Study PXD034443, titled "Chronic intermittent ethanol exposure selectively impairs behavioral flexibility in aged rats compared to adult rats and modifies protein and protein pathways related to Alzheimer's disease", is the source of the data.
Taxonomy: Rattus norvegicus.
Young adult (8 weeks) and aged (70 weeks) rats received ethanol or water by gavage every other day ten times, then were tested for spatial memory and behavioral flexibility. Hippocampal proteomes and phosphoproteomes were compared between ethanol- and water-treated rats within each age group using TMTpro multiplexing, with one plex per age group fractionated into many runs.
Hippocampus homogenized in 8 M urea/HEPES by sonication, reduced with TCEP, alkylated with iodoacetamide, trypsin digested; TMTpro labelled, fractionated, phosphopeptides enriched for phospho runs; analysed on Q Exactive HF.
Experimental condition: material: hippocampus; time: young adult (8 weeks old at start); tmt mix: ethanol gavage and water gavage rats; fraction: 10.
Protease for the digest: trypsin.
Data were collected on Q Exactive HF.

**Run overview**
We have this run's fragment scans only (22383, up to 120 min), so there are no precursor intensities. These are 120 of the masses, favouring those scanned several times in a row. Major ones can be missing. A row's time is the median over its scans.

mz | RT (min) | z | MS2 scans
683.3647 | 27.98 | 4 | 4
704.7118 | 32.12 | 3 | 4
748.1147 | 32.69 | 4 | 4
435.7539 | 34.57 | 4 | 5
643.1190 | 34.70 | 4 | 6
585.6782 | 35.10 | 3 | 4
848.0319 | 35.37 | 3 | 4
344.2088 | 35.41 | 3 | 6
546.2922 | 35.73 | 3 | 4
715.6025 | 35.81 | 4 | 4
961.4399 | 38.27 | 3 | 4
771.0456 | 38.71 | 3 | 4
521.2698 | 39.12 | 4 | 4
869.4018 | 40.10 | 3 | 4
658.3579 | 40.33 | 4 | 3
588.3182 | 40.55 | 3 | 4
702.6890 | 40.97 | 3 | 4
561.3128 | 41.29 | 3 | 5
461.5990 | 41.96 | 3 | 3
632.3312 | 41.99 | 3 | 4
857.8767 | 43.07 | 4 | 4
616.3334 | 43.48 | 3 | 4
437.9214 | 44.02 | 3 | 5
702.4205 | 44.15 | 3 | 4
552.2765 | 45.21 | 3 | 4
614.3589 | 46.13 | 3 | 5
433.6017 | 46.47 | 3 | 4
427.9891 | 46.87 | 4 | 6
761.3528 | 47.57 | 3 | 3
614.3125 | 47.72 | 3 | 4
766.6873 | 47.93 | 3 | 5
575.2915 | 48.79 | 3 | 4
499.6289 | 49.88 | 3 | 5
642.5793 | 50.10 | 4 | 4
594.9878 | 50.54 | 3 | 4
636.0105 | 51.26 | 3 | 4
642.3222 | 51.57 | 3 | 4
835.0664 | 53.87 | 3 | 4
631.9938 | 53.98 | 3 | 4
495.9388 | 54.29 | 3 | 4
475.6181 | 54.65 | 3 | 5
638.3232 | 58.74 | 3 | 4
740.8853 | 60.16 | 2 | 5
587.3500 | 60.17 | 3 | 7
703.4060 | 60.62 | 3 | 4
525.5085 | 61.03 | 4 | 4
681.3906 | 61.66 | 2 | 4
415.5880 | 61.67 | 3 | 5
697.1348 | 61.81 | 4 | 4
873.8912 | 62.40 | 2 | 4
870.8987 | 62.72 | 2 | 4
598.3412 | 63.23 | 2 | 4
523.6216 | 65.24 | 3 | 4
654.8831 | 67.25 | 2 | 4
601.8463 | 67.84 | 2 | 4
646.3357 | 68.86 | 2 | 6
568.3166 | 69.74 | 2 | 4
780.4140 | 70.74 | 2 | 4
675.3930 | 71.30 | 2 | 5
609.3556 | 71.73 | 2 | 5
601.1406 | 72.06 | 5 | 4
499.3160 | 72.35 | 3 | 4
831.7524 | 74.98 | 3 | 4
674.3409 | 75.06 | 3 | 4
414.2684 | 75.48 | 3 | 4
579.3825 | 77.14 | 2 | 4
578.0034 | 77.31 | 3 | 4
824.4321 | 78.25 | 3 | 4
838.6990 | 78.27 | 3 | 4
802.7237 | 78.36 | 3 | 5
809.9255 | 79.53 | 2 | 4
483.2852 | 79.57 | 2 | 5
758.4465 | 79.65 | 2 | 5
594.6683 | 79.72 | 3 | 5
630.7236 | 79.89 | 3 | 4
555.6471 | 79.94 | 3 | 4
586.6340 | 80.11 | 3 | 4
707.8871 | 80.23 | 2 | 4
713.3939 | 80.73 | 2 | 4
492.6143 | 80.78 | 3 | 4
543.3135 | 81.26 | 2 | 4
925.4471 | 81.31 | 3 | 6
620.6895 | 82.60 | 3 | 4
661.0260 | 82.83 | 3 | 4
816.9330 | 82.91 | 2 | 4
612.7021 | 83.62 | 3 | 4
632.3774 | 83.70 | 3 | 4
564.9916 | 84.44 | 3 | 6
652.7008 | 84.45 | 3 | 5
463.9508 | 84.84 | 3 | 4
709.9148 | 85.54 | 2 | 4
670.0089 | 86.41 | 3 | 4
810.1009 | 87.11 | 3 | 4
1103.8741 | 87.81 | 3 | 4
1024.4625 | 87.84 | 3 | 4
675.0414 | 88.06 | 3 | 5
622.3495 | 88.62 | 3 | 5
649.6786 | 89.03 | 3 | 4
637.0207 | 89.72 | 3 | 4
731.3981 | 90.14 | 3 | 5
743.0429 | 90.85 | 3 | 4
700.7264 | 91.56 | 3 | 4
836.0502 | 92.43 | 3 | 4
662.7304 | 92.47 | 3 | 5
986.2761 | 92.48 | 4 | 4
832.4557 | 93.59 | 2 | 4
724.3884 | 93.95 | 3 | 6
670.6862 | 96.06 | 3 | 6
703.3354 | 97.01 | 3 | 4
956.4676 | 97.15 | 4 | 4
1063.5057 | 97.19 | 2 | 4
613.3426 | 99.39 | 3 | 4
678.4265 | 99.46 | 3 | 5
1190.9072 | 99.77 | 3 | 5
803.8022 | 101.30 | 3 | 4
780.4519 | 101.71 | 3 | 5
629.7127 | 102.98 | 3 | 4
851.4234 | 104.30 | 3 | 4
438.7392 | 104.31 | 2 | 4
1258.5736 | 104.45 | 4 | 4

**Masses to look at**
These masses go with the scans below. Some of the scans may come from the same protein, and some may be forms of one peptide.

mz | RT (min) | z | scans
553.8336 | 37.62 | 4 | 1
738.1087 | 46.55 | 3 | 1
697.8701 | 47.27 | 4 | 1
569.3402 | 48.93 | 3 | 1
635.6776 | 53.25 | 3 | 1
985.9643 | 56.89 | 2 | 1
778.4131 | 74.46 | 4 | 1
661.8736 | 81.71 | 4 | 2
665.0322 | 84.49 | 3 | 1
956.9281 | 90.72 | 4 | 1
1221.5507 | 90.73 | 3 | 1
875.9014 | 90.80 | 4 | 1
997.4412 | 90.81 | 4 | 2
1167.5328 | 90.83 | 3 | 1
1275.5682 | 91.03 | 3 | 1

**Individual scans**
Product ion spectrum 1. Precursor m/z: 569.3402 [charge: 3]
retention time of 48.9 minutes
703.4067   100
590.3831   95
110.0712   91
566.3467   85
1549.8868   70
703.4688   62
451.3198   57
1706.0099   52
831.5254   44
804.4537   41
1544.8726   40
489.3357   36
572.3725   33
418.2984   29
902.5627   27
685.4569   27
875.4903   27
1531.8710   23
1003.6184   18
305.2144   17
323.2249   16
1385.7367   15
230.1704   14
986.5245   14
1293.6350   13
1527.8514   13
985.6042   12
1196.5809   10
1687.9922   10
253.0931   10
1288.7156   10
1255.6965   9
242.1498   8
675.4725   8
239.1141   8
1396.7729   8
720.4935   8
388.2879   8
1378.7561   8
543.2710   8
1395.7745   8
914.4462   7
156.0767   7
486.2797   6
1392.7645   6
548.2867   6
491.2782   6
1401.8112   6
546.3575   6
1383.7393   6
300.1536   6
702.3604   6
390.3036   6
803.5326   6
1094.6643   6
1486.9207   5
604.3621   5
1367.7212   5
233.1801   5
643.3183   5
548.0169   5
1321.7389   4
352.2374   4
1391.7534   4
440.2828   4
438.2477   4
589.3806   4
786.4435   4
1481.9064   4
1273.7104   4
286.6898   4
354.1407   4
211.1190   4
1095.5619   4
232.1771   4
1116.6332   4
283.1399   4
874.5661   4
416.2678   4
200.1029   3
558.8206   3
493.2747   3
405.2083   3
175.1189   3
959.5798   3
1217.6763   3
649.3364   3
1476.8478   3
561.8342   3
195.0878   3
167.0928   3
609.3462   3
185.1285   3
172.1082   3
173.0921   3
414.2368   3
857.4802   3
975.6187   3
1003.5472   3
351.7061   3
Best candidate: (tmtpro)-LATLQATHDK(tmtpro)
Reliability: 99%
Peaks accounted for:
703.4067: y3
590.3831: b3
110.0712: imm. H
566.3467: y2
703.4688: b4
451.3198: y1
1706.0099: precursor
831.5254: b5
804.4537: y4
489.3357: b2
572.3725: b3-H2O
418.2984: b1
902.5627: b6
685.4569: b4-H2O
875.4903: y5
1003.6184: b7
305.2144: tag ion
986.5245: y6-NH3
985.6042: b7-H2O
253.0931: internal HD
1288.7156: y9
1255.6965: b9
242.1498: internal LQ
675.4725: a4
239.1141: internal TH
390.3036: a1
803.5326: a5
438.2477: y5++
786.4435: y4-H2O
354.1407: internal THD
211.1190: internal TH-CO
1116.6332: y7
874.5661: a6
200.1029: internal QA
558.8206: y7++
493.2747: y6-H2O++
1217.6763: y8
561.8342: b8-H2O++
609.3462: y8++
172.1082: internal QA-CO
173.0921: internal AT
414.2368: internal ATLQ
857.4802: y5-H2O
975.6187: a7
1003.5472: y6

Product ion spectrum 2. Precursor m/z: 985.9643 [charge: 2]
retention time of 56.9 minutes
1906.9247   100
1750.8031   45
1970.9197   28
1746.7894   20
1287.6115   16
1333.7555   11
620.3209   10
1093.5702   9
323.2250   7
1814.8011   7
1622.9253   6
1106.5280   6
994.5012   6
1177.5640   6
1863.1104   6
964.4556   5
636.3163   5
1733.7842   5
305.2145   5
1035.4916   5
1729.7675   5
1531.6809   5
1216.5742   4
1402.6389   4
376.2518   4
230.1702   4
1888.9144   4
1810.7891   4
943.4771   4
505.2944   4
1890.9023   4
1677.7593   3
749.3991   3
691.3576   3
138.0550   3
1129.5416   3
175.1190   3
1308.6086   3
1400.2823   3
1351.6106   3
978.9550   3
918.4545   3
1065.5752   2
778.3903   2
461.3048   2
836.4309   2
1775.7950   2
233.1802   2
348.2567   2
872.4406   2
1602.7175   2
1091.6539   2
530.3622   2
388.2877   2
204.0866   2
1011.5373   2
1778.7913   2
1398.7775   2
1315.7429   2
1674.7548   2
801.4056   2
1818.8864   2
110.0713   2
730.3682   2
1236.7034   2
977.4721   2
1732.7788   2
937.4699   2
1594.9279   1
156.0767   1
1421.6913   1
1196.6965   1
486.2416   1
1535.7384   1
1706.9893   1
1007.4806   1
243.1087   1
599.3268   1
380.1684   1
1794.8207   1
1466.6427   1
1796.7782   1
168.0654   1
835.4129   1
Best candidate: (tmtpro)-AEDASGEAAAMLNNM(ox)R
Reliability: 90%
Peaks accounted for:
1970.9197: precursor
1287.6115: y13-CH4SO
620.3209: b3
1106.5280: b9
1177.5640: b10
964.4556: b7
305.2145: tag ion
1035.4916: b8
1531.6809: y15-CH4SO
1216.5742: y12-CH4SO
1402.6389: y14-CH4SO
376.2518: b1
943.4771: y9-CH4SO
505.2944: b2
691.3576: b4
1129.5416: y11-CH4SO
175.1190: y1
1308.6086: b11
1351.6106: y13
778.3903: b5
348.2567: a1
872.4406: y8-CH4SO
1778.7913: b15-H2O
801.4056: y7-CH4SO
730.3682: y6-CH4SO
1421.6913: b12
486.2416: y4-CH4SO
1535.7384: b13
1007.4806: y9
599.3268: y5-CH4SO
1466.6427: y14
835.4129: b6

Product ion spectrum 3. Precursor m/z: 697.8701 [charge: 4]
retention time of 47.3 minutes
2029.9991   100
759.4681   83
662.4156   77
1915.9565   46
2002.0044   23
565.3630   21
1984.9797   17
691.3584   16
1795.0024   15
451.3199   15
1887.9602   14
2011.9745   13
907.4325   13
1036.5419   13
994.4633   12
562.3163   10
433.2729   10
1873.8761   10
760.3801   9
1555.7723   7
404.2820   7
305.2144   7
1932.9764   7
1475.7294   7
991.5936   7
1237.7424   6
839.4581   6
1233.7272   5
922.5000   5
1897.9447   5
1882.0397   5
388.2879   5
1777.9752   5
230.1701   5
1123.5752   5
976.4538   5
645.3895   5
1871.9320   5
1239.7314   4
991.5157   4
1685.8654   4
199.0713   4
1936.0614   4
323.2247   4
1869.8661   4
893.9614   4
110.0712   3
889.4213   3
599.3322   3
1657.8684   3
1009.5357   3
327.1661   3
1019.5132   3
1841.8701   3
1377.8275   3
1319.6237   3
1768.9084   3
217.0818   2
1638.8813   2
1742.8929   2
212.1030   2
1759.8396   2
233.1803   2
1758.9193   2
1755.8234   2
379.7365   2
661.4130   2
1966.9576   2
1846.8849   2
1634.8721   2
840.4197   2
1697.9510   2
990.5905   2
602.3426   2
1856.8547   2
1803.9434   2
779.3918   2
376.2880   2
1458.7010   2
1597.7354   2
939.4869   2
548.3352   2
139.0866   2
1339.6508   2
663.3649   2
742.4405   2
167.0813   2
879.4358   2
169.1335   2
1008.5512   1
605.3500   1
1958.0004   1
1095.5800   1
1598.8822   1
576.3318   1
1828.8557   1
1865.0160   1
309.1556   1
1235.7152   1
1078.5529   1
Best candidate: (tmtpro)-QEESESPVERPLTENPPNK(tmtpro)
Reliability: 99%
Peaks accounted for:
2029.9991: b15
759.4681: y4
662.4156: y3
1915.9565: b14
2002.0044: a15
565.3630: y2
691.3584: b3
1795.0024: y13
451.3199: y1
1887.9602: a14
2011.9745: b15-H2O
907.4325: b5
994.4633: b6
562.3163: b2
433.2729: b1
760.3801: b4-H2O
305.2144: tag ion
1475.7294: b10
1897.9447: b14-H2O
1882.0397: y14
1777.9752: y13-NH3
976.4538: b6-H2O
645.3895: y3-NH3
1685.8654: b12
199.0713: internal ES-H2O
893.9614: b13++
889.4213: b5-H2O
1657.8684: a12
1319.6237: b9
1768.9084: b13-H2O
217.0818: internal ES
212.1030: internal NP
1697.9510: y12
1458.7010: b10-NH3
548.3352: y2-NH3
663.3649: a3
742.4405: y4-NH3
879.4358: a5
1598.8822: y11
1865.0160: y14-NH3
309.1556: internal NPP

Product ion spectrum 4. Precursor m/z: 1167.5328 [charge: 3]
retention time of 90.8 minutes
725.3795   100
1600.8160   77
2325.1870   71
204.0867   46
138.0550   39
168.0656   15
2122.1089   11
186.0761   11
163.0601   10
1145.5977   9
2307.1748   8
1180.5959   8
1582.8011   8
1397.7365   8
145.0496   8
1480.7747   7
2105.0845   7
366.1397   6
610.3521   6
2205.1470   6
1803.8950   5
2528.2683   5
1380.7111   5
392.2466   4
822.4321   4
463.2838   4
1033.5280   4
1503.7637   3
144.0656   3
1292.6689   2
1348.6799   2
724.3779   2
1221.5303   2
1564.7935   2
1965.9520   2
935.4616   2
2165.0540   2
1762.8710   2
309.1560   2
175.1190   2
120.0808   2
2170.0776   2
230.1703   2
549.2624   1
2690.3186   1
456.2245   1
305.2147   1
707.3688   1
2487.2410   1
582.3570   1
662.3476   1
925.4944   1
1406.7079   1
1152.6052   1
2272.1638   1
Best candidate: (tmtpro)-SAFDPPNFPIC(cam)LLGN(HexNAc2Hex6)R
Reliability: 90%
Peaks accounted for:
725.3795: b4
2325.1870: Y1
204.0867: oxonium HexNAc
138.0550: oxonium HexNAc fragment
168.0656: oxonium HexNAc-2H2O
2122.1089: Y0
186.0761: oxonium HexNAc-H2O
1180.5959: b8
1397.7365: y12
366.1397: oxonium HexHexNAc
610.3521: b3
2528.2683: Y2
1380.7111: y12-NH3
392.2466: b1
822.4321: b5
463.2838: b2
1033.5280: b7
144.0656: oxonium HexNAc fragment
309.1560: internal PPN
175.1190: y1
120.0808: imm. F
2690.3186: Y3
456.2245: internal PPNF
305.2147: tag ion
707.3688: b4-H2O
582.3570: a3
925.4944: y8-NH3
1152.6052: a8

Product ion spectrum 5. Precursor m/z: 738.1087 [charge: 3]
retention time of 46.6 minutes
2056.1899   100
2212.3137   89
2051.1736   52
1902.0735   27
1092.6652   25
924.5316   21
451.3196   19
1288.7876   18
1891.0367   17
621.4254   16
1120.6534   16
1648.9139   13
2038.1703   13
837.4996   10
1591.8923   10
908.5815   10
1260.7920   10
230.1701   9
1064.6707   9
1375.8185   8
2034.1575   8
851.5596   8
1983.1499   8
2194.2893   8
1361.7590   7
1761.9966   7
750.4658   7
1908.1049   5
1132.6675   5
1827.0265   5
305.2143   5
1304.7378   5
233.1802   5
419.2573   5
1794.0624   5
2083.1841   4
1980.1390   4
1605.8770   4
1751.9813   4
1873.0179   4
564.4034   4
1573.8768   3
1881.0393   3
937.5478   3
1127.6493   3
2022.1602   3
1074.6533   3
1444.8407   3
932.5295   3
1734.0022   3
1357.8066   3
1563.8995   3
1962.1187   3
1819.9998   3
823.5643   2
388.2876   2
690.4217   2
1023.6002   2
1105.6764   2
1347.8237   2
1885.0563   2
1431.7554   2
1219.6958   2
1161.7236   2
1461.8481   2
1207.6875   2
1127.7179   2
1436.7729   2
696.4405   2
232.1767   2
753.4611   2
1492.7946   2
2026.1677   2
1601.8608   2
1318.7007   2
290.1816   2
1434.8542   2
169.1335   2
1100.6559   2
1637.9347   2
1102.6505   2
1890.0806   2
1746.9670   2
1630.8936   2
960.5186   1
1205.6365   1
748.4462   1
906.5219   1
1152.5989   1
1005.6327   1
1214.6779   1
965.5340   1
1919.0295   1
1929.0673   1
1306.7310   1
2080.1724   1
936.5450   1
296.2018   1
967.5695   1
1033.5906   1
Best candidate: (tmtpro)-NK(tmtpro)GPSPVSSEGIK(tmtpro)
Reliability: 99%
Peaks accounted for:
2212.3137: precursor
1092.6652: b5
924.5316: y6
451.3196: y1
1288.7876: b7
621.4254: y3
1120.6534: y8
1648.9139: b11
837.4996: y5
1591.8923: b10
908.5815: b3
1260.7920: a7
1064.6707: a5
1375.8185: b8
851.5596: b2
1361.7590: y11
1761.9966: b12
750.4658: y4
305.2143: tag ion
1304.7378: y10
419.2573: b1
1794.0624: y12
564.4034: y2
1573.8768: b10-H2O
1074.6533: b5-H2O
1444.8407: b9-H2O
1734.0022: a12
1357.8066: b8-H2O
1563.8995: a10
823.5643: a2
1023.6002: y7
1347.8237: a8
1207.6875: y9
1102.6505: y8-H2O
1630.8936: b11-H2O
906.5219: y6-H2O
1005.6327: b4

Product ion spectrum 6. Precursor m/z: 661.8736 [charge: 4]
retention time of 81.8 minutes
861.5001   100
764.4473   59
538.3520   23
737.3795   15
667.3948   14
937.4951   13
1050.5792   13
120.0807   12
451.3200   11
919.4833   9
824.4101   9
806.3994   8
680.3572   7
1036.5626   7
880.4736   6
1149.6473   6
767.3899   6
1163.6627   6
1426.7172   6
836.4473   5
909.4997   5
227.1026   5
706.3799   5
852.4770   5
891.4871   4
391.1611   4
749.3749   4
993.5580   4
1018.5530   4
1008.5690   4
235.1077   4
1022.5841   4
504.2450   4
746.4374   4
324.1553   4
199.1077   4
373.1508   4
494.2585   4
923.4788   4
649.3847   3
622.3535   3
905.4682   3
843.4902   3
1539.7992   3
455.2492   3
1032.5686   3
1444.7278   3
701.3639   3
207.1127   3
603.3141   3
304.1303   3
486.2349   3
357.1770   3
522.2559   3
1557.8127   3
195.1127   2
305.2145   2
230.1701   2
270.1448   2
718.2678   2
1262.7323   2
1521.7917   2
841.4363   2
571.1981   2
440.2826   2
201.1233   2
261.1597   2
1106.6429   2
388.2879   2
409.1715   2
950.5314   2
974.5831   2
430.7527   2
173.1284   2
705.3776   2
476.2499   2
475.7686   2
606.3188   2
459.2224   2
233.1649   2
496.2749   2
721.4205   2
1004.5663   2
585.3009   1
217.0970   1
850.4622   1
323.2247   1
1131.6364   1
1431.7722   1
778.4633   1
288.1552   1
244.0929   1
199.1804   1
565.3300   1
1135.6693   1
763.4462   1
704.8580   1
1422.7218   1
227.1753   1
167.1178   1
Best candidate: (tmtpro)-FSSSIVGPYDSIILPPESK(tmtpro)
Reliability: 90%
Peaks accounted for:
861.5001: y5
764.4473: y4
538.3520: y2
667.3948: y3
120.0807: imm. F
451.3200: y1
1426.7172: b11-H2O
227.1026: internal PE
746.4374: y4-H2O
324.1553: internal PPE
199.1077: internal PE-CO
649.3847: y3-H2O
843.4902: y5-H2O
1539.7992: b12-H2O
1444.7278: b11
1557.8127: b12
195.1127: internal PP
305.2145: tag ion
270.1448: internal SSI-H2O
201.1233: internal SI
974.5831: y6
173.1284: internal SI-CO
288.1552: internal SSI
199.1804: internal II-CO
227.1753: internal II
167.1178: internal PP-CO

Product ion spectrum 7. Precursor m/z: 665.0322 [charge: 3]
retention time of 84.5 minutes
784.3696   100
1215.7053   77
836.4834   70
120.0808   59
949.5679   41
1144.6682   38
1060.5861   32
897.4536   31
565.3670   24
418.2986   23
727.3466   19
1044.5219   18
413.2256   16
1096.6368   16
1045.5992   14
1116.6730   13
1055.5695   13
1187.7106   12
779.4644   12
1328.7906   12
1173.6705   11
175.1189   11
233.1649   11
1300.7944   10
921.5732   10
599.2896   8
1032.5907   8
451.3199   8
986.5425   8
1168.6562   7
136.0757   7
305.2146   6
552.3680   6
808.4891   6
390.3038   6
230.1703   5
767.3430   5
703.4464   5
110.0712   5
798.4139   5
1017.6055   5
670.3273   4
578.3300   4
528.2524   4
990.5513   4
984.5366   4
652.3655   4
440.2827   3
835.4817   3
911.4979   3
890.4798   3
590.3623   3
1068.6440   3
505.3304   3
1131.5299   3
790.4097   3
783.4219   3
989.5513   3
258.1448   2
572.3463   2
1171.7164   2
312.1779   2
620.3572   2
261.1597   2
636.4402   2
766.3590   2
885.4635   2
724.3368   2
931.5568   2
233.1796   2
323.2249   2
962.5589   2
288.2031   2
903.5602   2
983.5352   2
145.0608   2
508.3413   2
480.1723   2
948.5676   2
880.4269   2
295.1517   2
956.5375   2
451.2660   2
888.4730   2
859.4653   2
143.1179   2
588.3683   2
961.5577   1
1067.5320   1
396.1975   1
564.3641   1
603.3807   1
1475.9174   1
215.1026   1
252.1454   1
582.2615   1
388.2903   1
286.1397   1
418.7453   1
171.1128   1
Best candidate: (tmtpro)-IFVN(deam)GIFIGGAADTHR
Reliability: 95%
Peaks accounted for:
784.3696: y8
836.4834: b5
120.0808: imm. F
949.5679: b6
897.4536: y9
565.3670: b2
418.2986: b1
727.3466: y7
1044.5219: y10
413.2256: y3
1096.6368: b7
779.4644: b4
175.1189: y1
233.1649: internal IF-CO
921.5732: a6
599.2896: y5
305.2146: tag ion
808.4891: a5
390.3038: a1
767.3430: y8-NH3
110.0712: imm. H
670.3273: y6
528.2524: y4
1068.6440: a7
312.1779: y2
261.1597: internal IF
636.4402: a3
766.3590: y8-H2O
931.5568: b6-H2O
880.4269: y9-NH3
295.1517: y2-NH3
143.1179: internal GI-CO
396.1975: y3-NH3
215.1026: internal VN(deam)
582.2615: y5-NH3
286.1397: internal N(deam)GI
171.1128: internal GI

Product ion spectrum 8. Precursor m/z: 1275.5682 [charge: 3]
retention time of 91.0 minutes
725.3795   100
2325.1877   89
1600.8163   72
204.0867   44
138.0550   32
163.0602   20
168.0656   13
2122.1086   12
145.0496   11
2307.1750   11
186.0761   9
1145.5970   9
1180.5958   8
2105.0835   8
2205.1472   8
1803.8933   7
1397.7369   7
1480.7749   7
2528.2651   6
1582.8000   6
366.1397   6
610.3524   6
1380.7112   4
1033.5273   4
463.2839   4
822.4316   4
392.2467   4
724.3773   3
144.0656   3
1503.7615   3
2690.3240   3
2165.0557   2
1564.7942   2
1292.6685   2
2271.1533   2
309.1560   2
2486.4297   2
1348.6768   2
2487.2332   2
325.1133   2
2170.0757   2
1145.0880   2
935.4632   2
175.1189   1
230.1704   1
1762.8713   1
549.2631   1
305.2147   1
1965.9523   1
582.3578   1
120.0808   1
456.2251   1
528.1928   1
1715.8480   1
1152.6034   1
Best candidate: (tmtpro)-SAFDPPNFPIC(cam)LLGN(HexNAc2Hex8)R
Reliability: 90%
Peaks accounted for:
725.3795: b4
2325.1877: Y1
204.0867: oxonium HexNAc
138.0550: oxonium HexNAc fragment
168.0656: oxonium HexNAc-2H2O
2122.1086: Y0
186.0761: oxonium HexNAc-H2O
1180.5958: b8
1397.7369: y12
2528.2651: Y2
366.1397: oxonium HexHexNAc
610.3524: b3
1380.7112: y12-NH3
1033.5273: b7
463.2839: b2
822.4316: b5
392.2467: b1
144.0656: oxonium HexNAc fragment
2690.3240: Y3
309.1560: internal PPN
175.1189: y1
305.2147: tag ion
582.3578: a3
120.0808: imm. F
456.2251: internal PPNF
528.1928: oxonium Hex2HexNAc
1152.6034: a8

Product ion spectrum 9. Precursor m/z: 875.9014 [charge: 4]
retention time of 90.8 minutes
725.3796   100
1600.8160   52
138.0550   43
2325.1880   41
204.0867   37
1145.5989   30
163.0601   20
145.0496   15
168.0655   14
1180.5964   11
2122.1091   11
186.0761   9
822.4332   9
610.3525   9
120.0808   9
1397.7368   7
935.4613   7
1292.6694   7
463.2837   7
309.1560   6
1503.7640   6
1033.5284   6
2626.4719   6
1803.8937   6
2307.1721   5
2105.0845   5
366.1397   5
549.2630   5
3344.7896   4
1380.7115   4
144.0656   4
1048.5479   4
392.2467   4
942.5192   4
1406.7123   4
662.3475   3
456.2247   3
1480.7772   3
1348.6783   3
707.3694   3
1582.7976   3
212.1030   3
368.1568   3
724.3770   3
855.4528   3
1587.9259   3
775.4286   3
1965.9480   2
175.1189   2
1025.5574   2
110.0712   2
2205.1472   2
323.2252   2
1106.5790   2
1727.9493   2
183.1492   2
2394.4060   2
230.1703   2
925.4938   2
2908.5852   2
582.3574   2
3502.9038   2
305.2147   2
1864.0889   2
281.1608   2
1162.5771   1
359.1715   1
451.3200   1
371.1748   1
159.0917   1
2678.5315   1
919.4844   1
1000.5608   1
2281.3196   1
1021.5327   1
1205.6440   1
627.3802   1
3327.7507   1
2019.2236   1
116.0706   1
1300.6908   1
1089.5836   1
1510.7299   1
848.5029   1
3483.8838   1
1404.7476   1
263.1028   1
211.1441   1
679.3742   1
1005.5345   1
Best candidate: (tmtpro)-SAFDPPNFPIC(cam)LLGN(HexNAc2Hex6)R
Reliability: 90%
Peaks accounted for:
725.3796: b4
138.0550: oxonium HexNAc fragment
2325.1880: Y1
204.0867: oxonium HexNAc
168.0655: oxonium HexNAc-2H2O
1180.5964: b8
2122.1091: Y0
186.0761: oxonium HexNAc-H2O
822.4332: b5
610.3525: b3
120.0808: imm. F
1397.7368: y12
463.2837: b2
309.1560: internal PPN
1033.5284: b7
366.1397: oxonium HexHexNAc
1380.7115: y12-NH3
144.0656: oxonium HexNAc fragment
392.2467: b1
942.5192: y8
456.2247: internal PPNF
707.3694: b4-H2O
212.1030: internal PN
175.1189: y1
183.1492: internal PI-CO
925.4938: y8-NH3
582.3574: a3
305.2147: tag ion
1162.5771: b8-H2O
359.1715: internal PNF
371.1748: internal PIC(cam)
919.4844: b6
1300.6908: y11
1089.5836: y9
263.1028: internal FD
211.1441: internal PI
1005.5345: a7

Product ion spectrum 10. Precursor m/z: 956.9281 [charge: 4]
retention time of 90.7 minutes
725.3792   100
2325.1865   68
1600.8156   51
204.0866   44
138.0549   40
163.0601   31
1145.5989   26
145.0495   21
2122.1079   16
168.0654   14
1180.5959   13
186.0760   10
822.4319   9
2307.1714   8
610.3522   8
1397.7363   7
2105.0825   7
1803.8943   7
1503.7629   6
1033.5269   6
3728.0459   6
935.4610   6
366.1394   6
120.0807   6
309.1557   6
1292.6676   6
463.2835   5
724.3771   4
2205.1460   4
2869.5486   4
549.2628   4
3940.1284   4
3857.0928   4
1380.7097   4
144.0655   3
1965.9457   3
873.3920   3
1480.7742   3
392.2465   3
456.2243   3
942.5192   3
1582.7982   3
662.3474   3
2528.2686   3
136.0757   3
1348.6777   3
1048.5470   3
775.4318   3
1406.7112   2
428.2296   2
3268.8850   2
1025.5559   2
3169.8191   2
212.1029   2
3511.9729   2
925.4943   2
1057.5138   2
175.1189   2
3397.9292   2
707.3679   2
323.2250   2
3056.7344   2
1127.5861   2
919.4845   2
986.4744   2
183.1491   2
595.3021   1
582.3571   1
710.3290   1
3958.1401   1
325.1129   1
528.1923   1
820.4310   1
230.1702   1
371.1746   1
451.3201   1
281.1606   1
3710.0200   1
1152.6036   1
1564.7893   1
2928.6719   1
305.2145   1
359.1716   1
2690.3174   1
Best candidate: (tmtpro)-SAFDPPNFPIC(cam)LLGN(HexNAc2Hex8)R
Reliability: 90%
Peaks accounted for:
725.3792: b4
2325.1865: Y1
204.0866: oxonium HexNAc
138.0549: oxonium HexNAc fragment
2122.1079: Y0
168.0654: oxonium HexNAc-2H2O
1180.5959: b8
186.0760: oxonium HexNAc-H2O
822.4319: b5
610.3522: b3
1397.7363: y12
1033.5269: b7
366.1394: oxonium HexHexNAc
120.0807: imm. F
309.1557: internal PPN
463.2835: b2
1380.7097: y12-NH3
144.0655: oxonium HexNAc fragment
392.2465: b1
456.2243: internal PPNF
942.5192: y8
2528.2686: Y2
212.1029: internal PN
925.4943: y8-NH3
175.1189: y1
707.3679: b4-H2O
919.4845: b6
582.3571: a3
528.1923: oxonium Hex2HexNAc
371.1746: internal PIC(cam)
1152.6036: a8
305.2145: tag ion
359.1716: internal PNF
2690.3174: Y3

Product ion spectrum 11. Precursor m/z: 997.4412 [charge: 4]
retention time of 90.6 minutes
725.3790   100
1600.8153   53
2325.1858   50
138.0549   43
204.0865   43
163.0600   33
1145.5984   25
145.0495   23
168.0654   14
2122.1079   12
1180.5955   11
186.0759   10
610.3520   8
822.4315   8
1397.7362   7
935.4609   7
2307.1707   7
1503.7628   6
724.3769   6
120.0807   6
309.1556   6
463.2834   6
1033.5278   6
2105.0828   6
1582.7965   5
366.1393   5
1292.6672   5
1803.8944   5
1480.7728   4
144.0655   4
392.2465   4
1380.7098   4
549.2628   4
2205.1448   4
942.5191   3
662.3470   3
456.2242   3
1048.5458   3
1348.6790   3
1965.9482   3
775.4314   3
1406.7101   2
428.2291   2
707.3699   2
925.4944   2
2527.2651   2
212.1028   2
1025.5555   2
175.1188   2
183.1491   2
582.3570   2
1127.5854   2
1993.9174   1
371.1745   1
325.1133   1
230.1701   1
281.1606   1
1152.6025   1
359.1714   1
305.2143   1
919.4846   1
Best candidate: (tmtpro)-SAFDPPNFPIC(cam)LLGN(HexNAc2Hex9)R
Reliability: 90%
Peaks accounted for:
725.3790: b4
2325.1858: Y1
138.0549: oxonium HexNAc fragment
204.0865: oxonium HexNAc
168.0654: oxonium HexNAc-2H2O
2122.1079: Y0
1180.5955: b8
186.0759: oxonium HexNAc-H2O
610.3520: b3
822.4315: b5
1397.7362: y12
120.0807: imm. F
309.1556: internal PPN
463.2834: b2
1033.5278: b7
366.1393: oxonium HexHexNAc
144.0655: oxonium HexNAc fragment
392.2465: b1
1380.7098: y12-NH3
942.5191: y8
456.2242: internal PPNF
707.3699: b4-H2O
925.4944: y8-NH3
212.1028: internal PN
175.1188: y1
582.3570: a3
371.1745: internal PIC(cam)
1152.6025: a8
359.1714: internal PNF
305.2143: tag ion
919.4846: b6

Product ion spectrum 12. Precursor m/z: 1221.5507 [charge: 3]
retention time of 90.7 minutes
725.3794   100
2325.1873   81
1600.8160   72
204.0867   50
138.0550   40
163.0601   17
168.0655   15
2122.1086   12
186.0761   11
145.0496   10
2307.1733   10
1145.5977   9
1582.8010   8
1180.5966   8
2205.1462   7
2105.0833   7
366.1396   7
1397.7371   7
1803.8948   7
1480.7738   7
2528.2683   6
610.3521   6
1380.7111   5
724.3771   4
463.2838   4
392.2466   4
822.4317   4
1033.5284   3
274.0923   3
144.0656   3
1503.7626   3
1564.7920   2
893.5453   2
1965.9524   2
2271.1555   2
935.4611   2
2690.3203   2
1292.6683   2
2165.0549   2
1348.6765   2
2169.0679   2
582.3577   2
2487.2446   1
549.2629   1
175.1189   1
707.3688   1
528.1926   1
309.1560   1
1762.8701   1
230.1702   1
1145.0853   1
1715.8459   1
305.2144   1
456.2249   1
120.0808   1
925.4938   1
Best candidate: (tmtpro)-SAFDPPNFPIC(cam)LLGN(HexNAc2Hex7)R
Reliability: 90%
Peaks accounted for:
725.3794: b4
2325.1873: Y1
204.0867: oxonium HexNAc
138.0550: oxonium HexNAc fragment
168.0655: oxonium HexNAc-2H2O
2122.1086: Y0
186.0761: oxonium HexNAc-H2O
1180.5966: b8
366.1396: oxonium HexHexNAc
1397.7371: y12
2528.2683: Y2
610.3521: b3
1380.7111: y12-NH3
463.2838: b2
392.2466: b1
822.4317: b5
1033.5284: b7
144.0656: oxonium HexNAc fragment
2690.3203: Y3
582.3577: a3
175.1189: y1
707.3688: b4-H2O
528.1926: oxonium Hex2HexNAc
309.1560: internal PPN
305.2144: tag ion
456.2249: internal PPNF
120.0808: imm. F
925.4938: y8-NH3

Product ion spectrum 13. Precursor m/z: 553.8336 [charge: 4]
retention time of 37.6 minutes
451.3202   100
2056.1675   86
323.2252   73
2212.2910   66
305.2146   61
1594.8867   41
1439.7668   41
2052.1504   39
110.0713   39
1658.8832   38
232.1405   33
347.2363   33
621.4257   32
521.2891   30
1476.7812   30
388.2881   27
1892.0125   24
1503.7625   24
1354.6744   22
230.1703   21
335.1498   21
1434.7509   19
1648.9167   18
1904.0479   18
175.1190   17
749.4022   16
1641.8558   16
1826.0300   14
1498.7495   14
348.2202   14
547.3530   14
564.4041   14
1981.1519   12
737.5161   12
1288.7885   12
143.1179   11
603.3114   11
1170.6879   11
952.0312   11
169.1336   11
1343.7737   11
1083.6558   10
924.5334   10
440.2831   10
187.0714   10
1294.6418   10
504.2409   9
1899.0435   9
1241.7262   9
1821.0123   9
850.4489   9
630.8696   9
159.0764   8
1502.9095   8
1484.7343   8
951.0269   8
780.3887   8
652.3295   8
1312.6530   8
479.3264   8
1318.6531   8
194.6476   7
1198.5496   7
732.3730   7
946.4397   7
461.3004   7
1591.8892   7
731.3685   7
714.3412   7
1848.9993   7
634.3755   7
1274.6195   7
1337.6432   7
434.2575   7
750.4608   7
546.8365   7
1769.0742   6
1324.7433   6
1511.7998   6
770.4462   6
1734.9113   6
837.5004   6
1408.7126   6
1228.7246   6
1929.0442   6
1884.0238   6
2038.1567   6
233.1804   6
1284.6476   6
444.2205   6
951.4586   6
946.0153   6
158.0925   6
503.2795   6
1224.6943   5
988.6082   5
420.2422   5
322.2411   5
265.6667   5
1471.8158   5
The same neutral mass as scan 5, at another charge, but 9 min earlier. Shared peaks include scan 5's b10, b11, y1, y2, y3, y4, y5 and y6.
Best candidate: (tmtpro)-NK(tmtpro)GPSPVSSEGIK(tmtpro)
Reliability: 90%
Peaks accounted for:
451.3202: y1
305.2146: tag ion
621.4257: y3
1648.9167: b11
564.4041: y2
1288.7885: b7
924.5334: y6
1591.8892: b10
750.4608: y4
546.8365: b5++
837.5004: y5
988.6082: b4-NH3

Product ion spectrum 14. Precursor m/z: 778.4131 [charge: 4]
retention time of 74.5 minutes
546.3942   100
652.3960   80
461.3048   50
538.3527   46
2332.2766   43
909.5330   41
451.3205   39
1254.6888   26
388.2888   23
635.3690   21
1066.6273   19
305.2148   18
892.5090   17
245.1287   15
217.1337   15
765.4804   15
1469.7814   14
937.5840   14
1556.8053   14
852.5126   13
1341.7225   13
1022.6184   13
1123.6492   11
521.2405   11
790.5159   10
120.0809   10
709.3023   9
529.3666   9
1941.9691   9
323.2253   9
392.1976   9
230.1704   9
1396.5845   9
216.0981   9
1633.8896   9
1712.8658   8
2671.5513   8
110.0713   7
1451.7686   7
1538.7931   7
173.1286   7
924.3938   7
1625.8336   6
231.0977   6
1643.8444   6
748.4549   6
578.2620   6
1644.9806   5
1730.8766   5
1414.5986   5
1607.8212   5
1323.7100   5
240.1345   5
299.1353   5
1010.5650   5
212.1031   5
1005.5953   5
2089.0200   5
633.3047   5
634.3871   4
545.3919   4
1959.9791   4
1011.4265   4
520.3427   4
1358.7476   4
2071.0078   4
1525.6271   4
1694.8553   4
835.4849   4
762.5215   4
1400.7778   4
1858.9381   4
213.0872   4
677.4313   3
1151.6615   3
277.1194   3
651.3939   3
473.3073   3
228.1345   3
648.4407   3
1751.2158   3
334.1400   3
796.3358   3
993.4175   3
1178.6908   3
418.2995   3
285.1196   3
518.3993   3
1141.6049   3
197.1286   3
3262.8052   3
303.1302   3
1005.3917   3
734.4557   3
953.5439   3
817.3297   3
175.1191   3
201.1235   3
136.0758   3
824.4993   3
Best candidate: LK(tmtpro)PFFEGMSQSSSQTEIGSLNSK(tmtpro)
Reliability: 99%
Peaks accounted for:
546.3942: b2
652.3960: y3
538.3527: y2
909.5330: y6
451.3205: y1
1254.6888: b8
635.3690: y3-NH3
1066.6273: b6
305.2148: tag ion
892.5090: y6-NH3
245.1287: internal PF
217.1337: internal PF-CO
765.4804: y4
1469.7814: b10
937.5840: b5
1556.8053: b11
852.5126: y5
1341.7225: b9
1022.6184: y7
1123.6492: b7
521.2405: internal PFFE
790.5159: b4
120.0809: imm. F
709.3023: internal PFFEGM
529.3666: b2-NH3
1941.9691: b15-H2O
392.1976: internal PFF
216.0981: internal SQ
1712.8658: b13-H2O
1451.7686: b10-H2O
1538.7931: b11-H2O
173.1286: internal SL-CO
1625.8336: b12-H2O
231.0977: internal TE
1643.8444: b12
748.4549: y4-NH3
578.2620: internal PFFEG
1730.8766: b13
1323.7100: b9-H2O
1005.5953: y7-NH3
2089.0200: b16
634.3871: y3-H2O
1959.9791: b15
520.3427: y2-H2O
2071.0078: b16-H2O
835.4849: y5-NH3
762.5215: a4
1858.9381: b14
213.0872: internal TE-H2O
677.4313: internal K(tmtpro)PF
1151.6615: y8
277.1194: internal FE
228.1345: internal LN
334.1400: internal FEG
285.1196: internal SQS-H2O
518.3993: a2
303.1302: internal SQS
201.1235: internal SL
824.4993: internal K(tmtpro)PFF

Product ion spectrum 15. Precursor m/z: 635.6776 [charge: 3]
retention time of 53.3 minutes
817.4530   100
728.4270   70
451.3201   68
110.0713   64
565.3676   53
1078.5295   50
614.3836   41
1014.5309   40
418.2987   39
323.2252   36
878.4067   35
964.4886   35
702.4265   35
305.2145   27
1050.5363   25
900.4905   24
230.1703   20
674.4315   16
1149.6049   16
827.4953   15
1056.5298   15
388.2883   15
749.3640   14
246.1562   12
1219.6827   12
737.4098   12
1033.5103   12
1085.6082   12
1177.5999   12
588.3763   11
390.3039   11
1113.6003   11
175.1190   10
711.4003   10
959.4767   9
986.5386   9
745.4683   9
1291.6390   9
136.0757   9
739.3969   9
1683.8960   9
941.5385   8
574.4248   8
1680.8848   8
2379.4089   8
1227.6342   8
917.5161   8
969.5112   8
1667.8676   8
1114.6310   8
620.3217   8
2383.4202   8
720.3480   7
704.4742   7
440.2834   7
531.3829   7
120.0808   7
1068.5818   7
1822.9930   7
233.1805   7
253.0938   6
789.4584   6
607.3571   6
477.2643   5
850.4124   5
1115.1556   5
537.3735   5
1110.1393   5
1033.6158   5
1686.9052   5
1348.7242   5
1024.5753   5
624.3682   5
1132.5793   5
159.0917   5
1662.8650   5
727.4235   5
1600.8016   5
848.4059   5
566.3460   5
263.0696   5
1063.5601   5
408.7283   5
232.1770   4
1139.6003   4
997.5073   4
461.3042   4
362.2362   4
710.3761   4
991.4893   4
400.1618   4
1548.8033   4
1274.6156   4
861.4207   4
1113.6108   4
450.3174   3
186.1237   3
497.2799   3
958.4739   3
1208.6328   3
Best candidate: (tmtpro)-IFHDM(ox)NVNYK(tmtpro)
Reliability: 99%
Peaks accounted for:
817.4530: b4
728.4270: y3
451.3201: y1
110.0713: imm. H
565.3676: b2
1078.5295: b6
614.3836: y2
1014.5309: b6-CH4SO
418.2987: b1
964.4886: b5
702.4265: b3
305.2145: tag ion
1050.5363: a6
900.4905: b5-CH4SO
674.4315: a3
1149.6049: a7
827.4953: y4
1177.5999: b7
390.3039: a1
1113.6003: b7-CH4SO
711.4003: y3-NH3
1291.6390: b8
136.0757: imm. Y
941.5385: y5
120.0808: imm. F
253.0938: internal HD
789.4584: a4
537.3735: a2
1024.5753: y6-CH4SO
263.0696: internal DM(ox)
1139.6003: y7-CH4SO
400.1618: internal FHD
1274.6156: b8-NH3

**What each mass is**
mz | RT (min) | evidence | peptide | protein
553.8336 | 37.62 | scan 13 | (tmtpro)-NK(tmtpro)GPSPVSSEGIK(tmtpro) | Slc12a5
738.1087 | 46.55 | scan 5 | (tmtpro)-NK(tmtpro)GPSPVSSEGIK(tmtpro) | Slc12a5
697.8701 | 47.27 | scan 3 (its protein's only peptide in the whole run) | (tmtpro)-QEESESPVERPLTENPPNK(tmtpro) | Srpk1 (rests on one peptide)
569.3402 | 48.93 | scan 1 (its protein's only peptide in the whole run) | (tmtpro)-LATLQATHDK(tmtpro) | Optn (rests on one peptide)
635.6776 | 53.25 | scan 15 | (tmtpro)-IFHDM(ox)NVNYK(tmtpro) | Glrx2
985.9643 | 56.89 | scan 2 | (tmtpro)-AEDASGEAAAMLNNM(ox)R | Slc12a5
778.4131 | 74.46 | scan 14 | LK(tmtpro)PFFEGMSQSSSQTEIGSLNSK(tmtpro) | Pacs1
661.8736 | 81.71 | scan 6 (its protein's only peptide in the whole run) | (tmtpro)-FSSSIVGPYDSIILPPESK(tmtpro) | Fahd2a (rests on one peptide)
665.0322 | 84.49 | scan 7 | (tmtpro)-IFVN(deam)GIFIGGAADTHR | Glrx2
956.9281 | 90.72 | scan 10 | (tmtpro)-SAFDPPNFPIC(cam)LLGN(HexNAc2Hex8)R | Slc12a5
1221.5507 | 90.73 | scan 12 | (tmtpro)-SAFDPPNFPIC(cam)LLGN(HexNAc2Hex7)R | Slc12a5
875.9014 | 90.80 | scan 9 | (tmtpro)-SAFDPPNFPIC(cam)LLGN(HexNAc2Hex6)R | Slc12a5
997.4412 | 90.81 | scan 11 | (tmtpro)-SAFDPPNFPIC(cam)LLGN(HexNAc2Hex9)R | Slc12a5
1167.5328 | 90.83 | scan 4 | (tmtpro)-SAFDPPNFPIC(cam)LLGN(HexNAc2Hex6)R | Slc12a5
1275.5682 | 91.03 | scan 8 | (tmtpro)-SAFDPPNFPIC(cam)LLGN(HexNAc2Hex8)R | Slc12a5

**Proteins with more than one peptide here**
- Scans 2, 4, 5, 8, 9, 10, 11, 12 and 13: 3 peptides of Solute carrier family 12 member 5 (Slc12a5, Q63633). These scans cover residues 239-254, 300-315 and 1041-1053 of its 1139 residues.
- Scans 7 and 15: 2 peptides of Glutaredoxin-2, mitochondrial (Glrx2, Q6AXW1). These scans cover residues 79-88 and 117-132 of its 157 residues.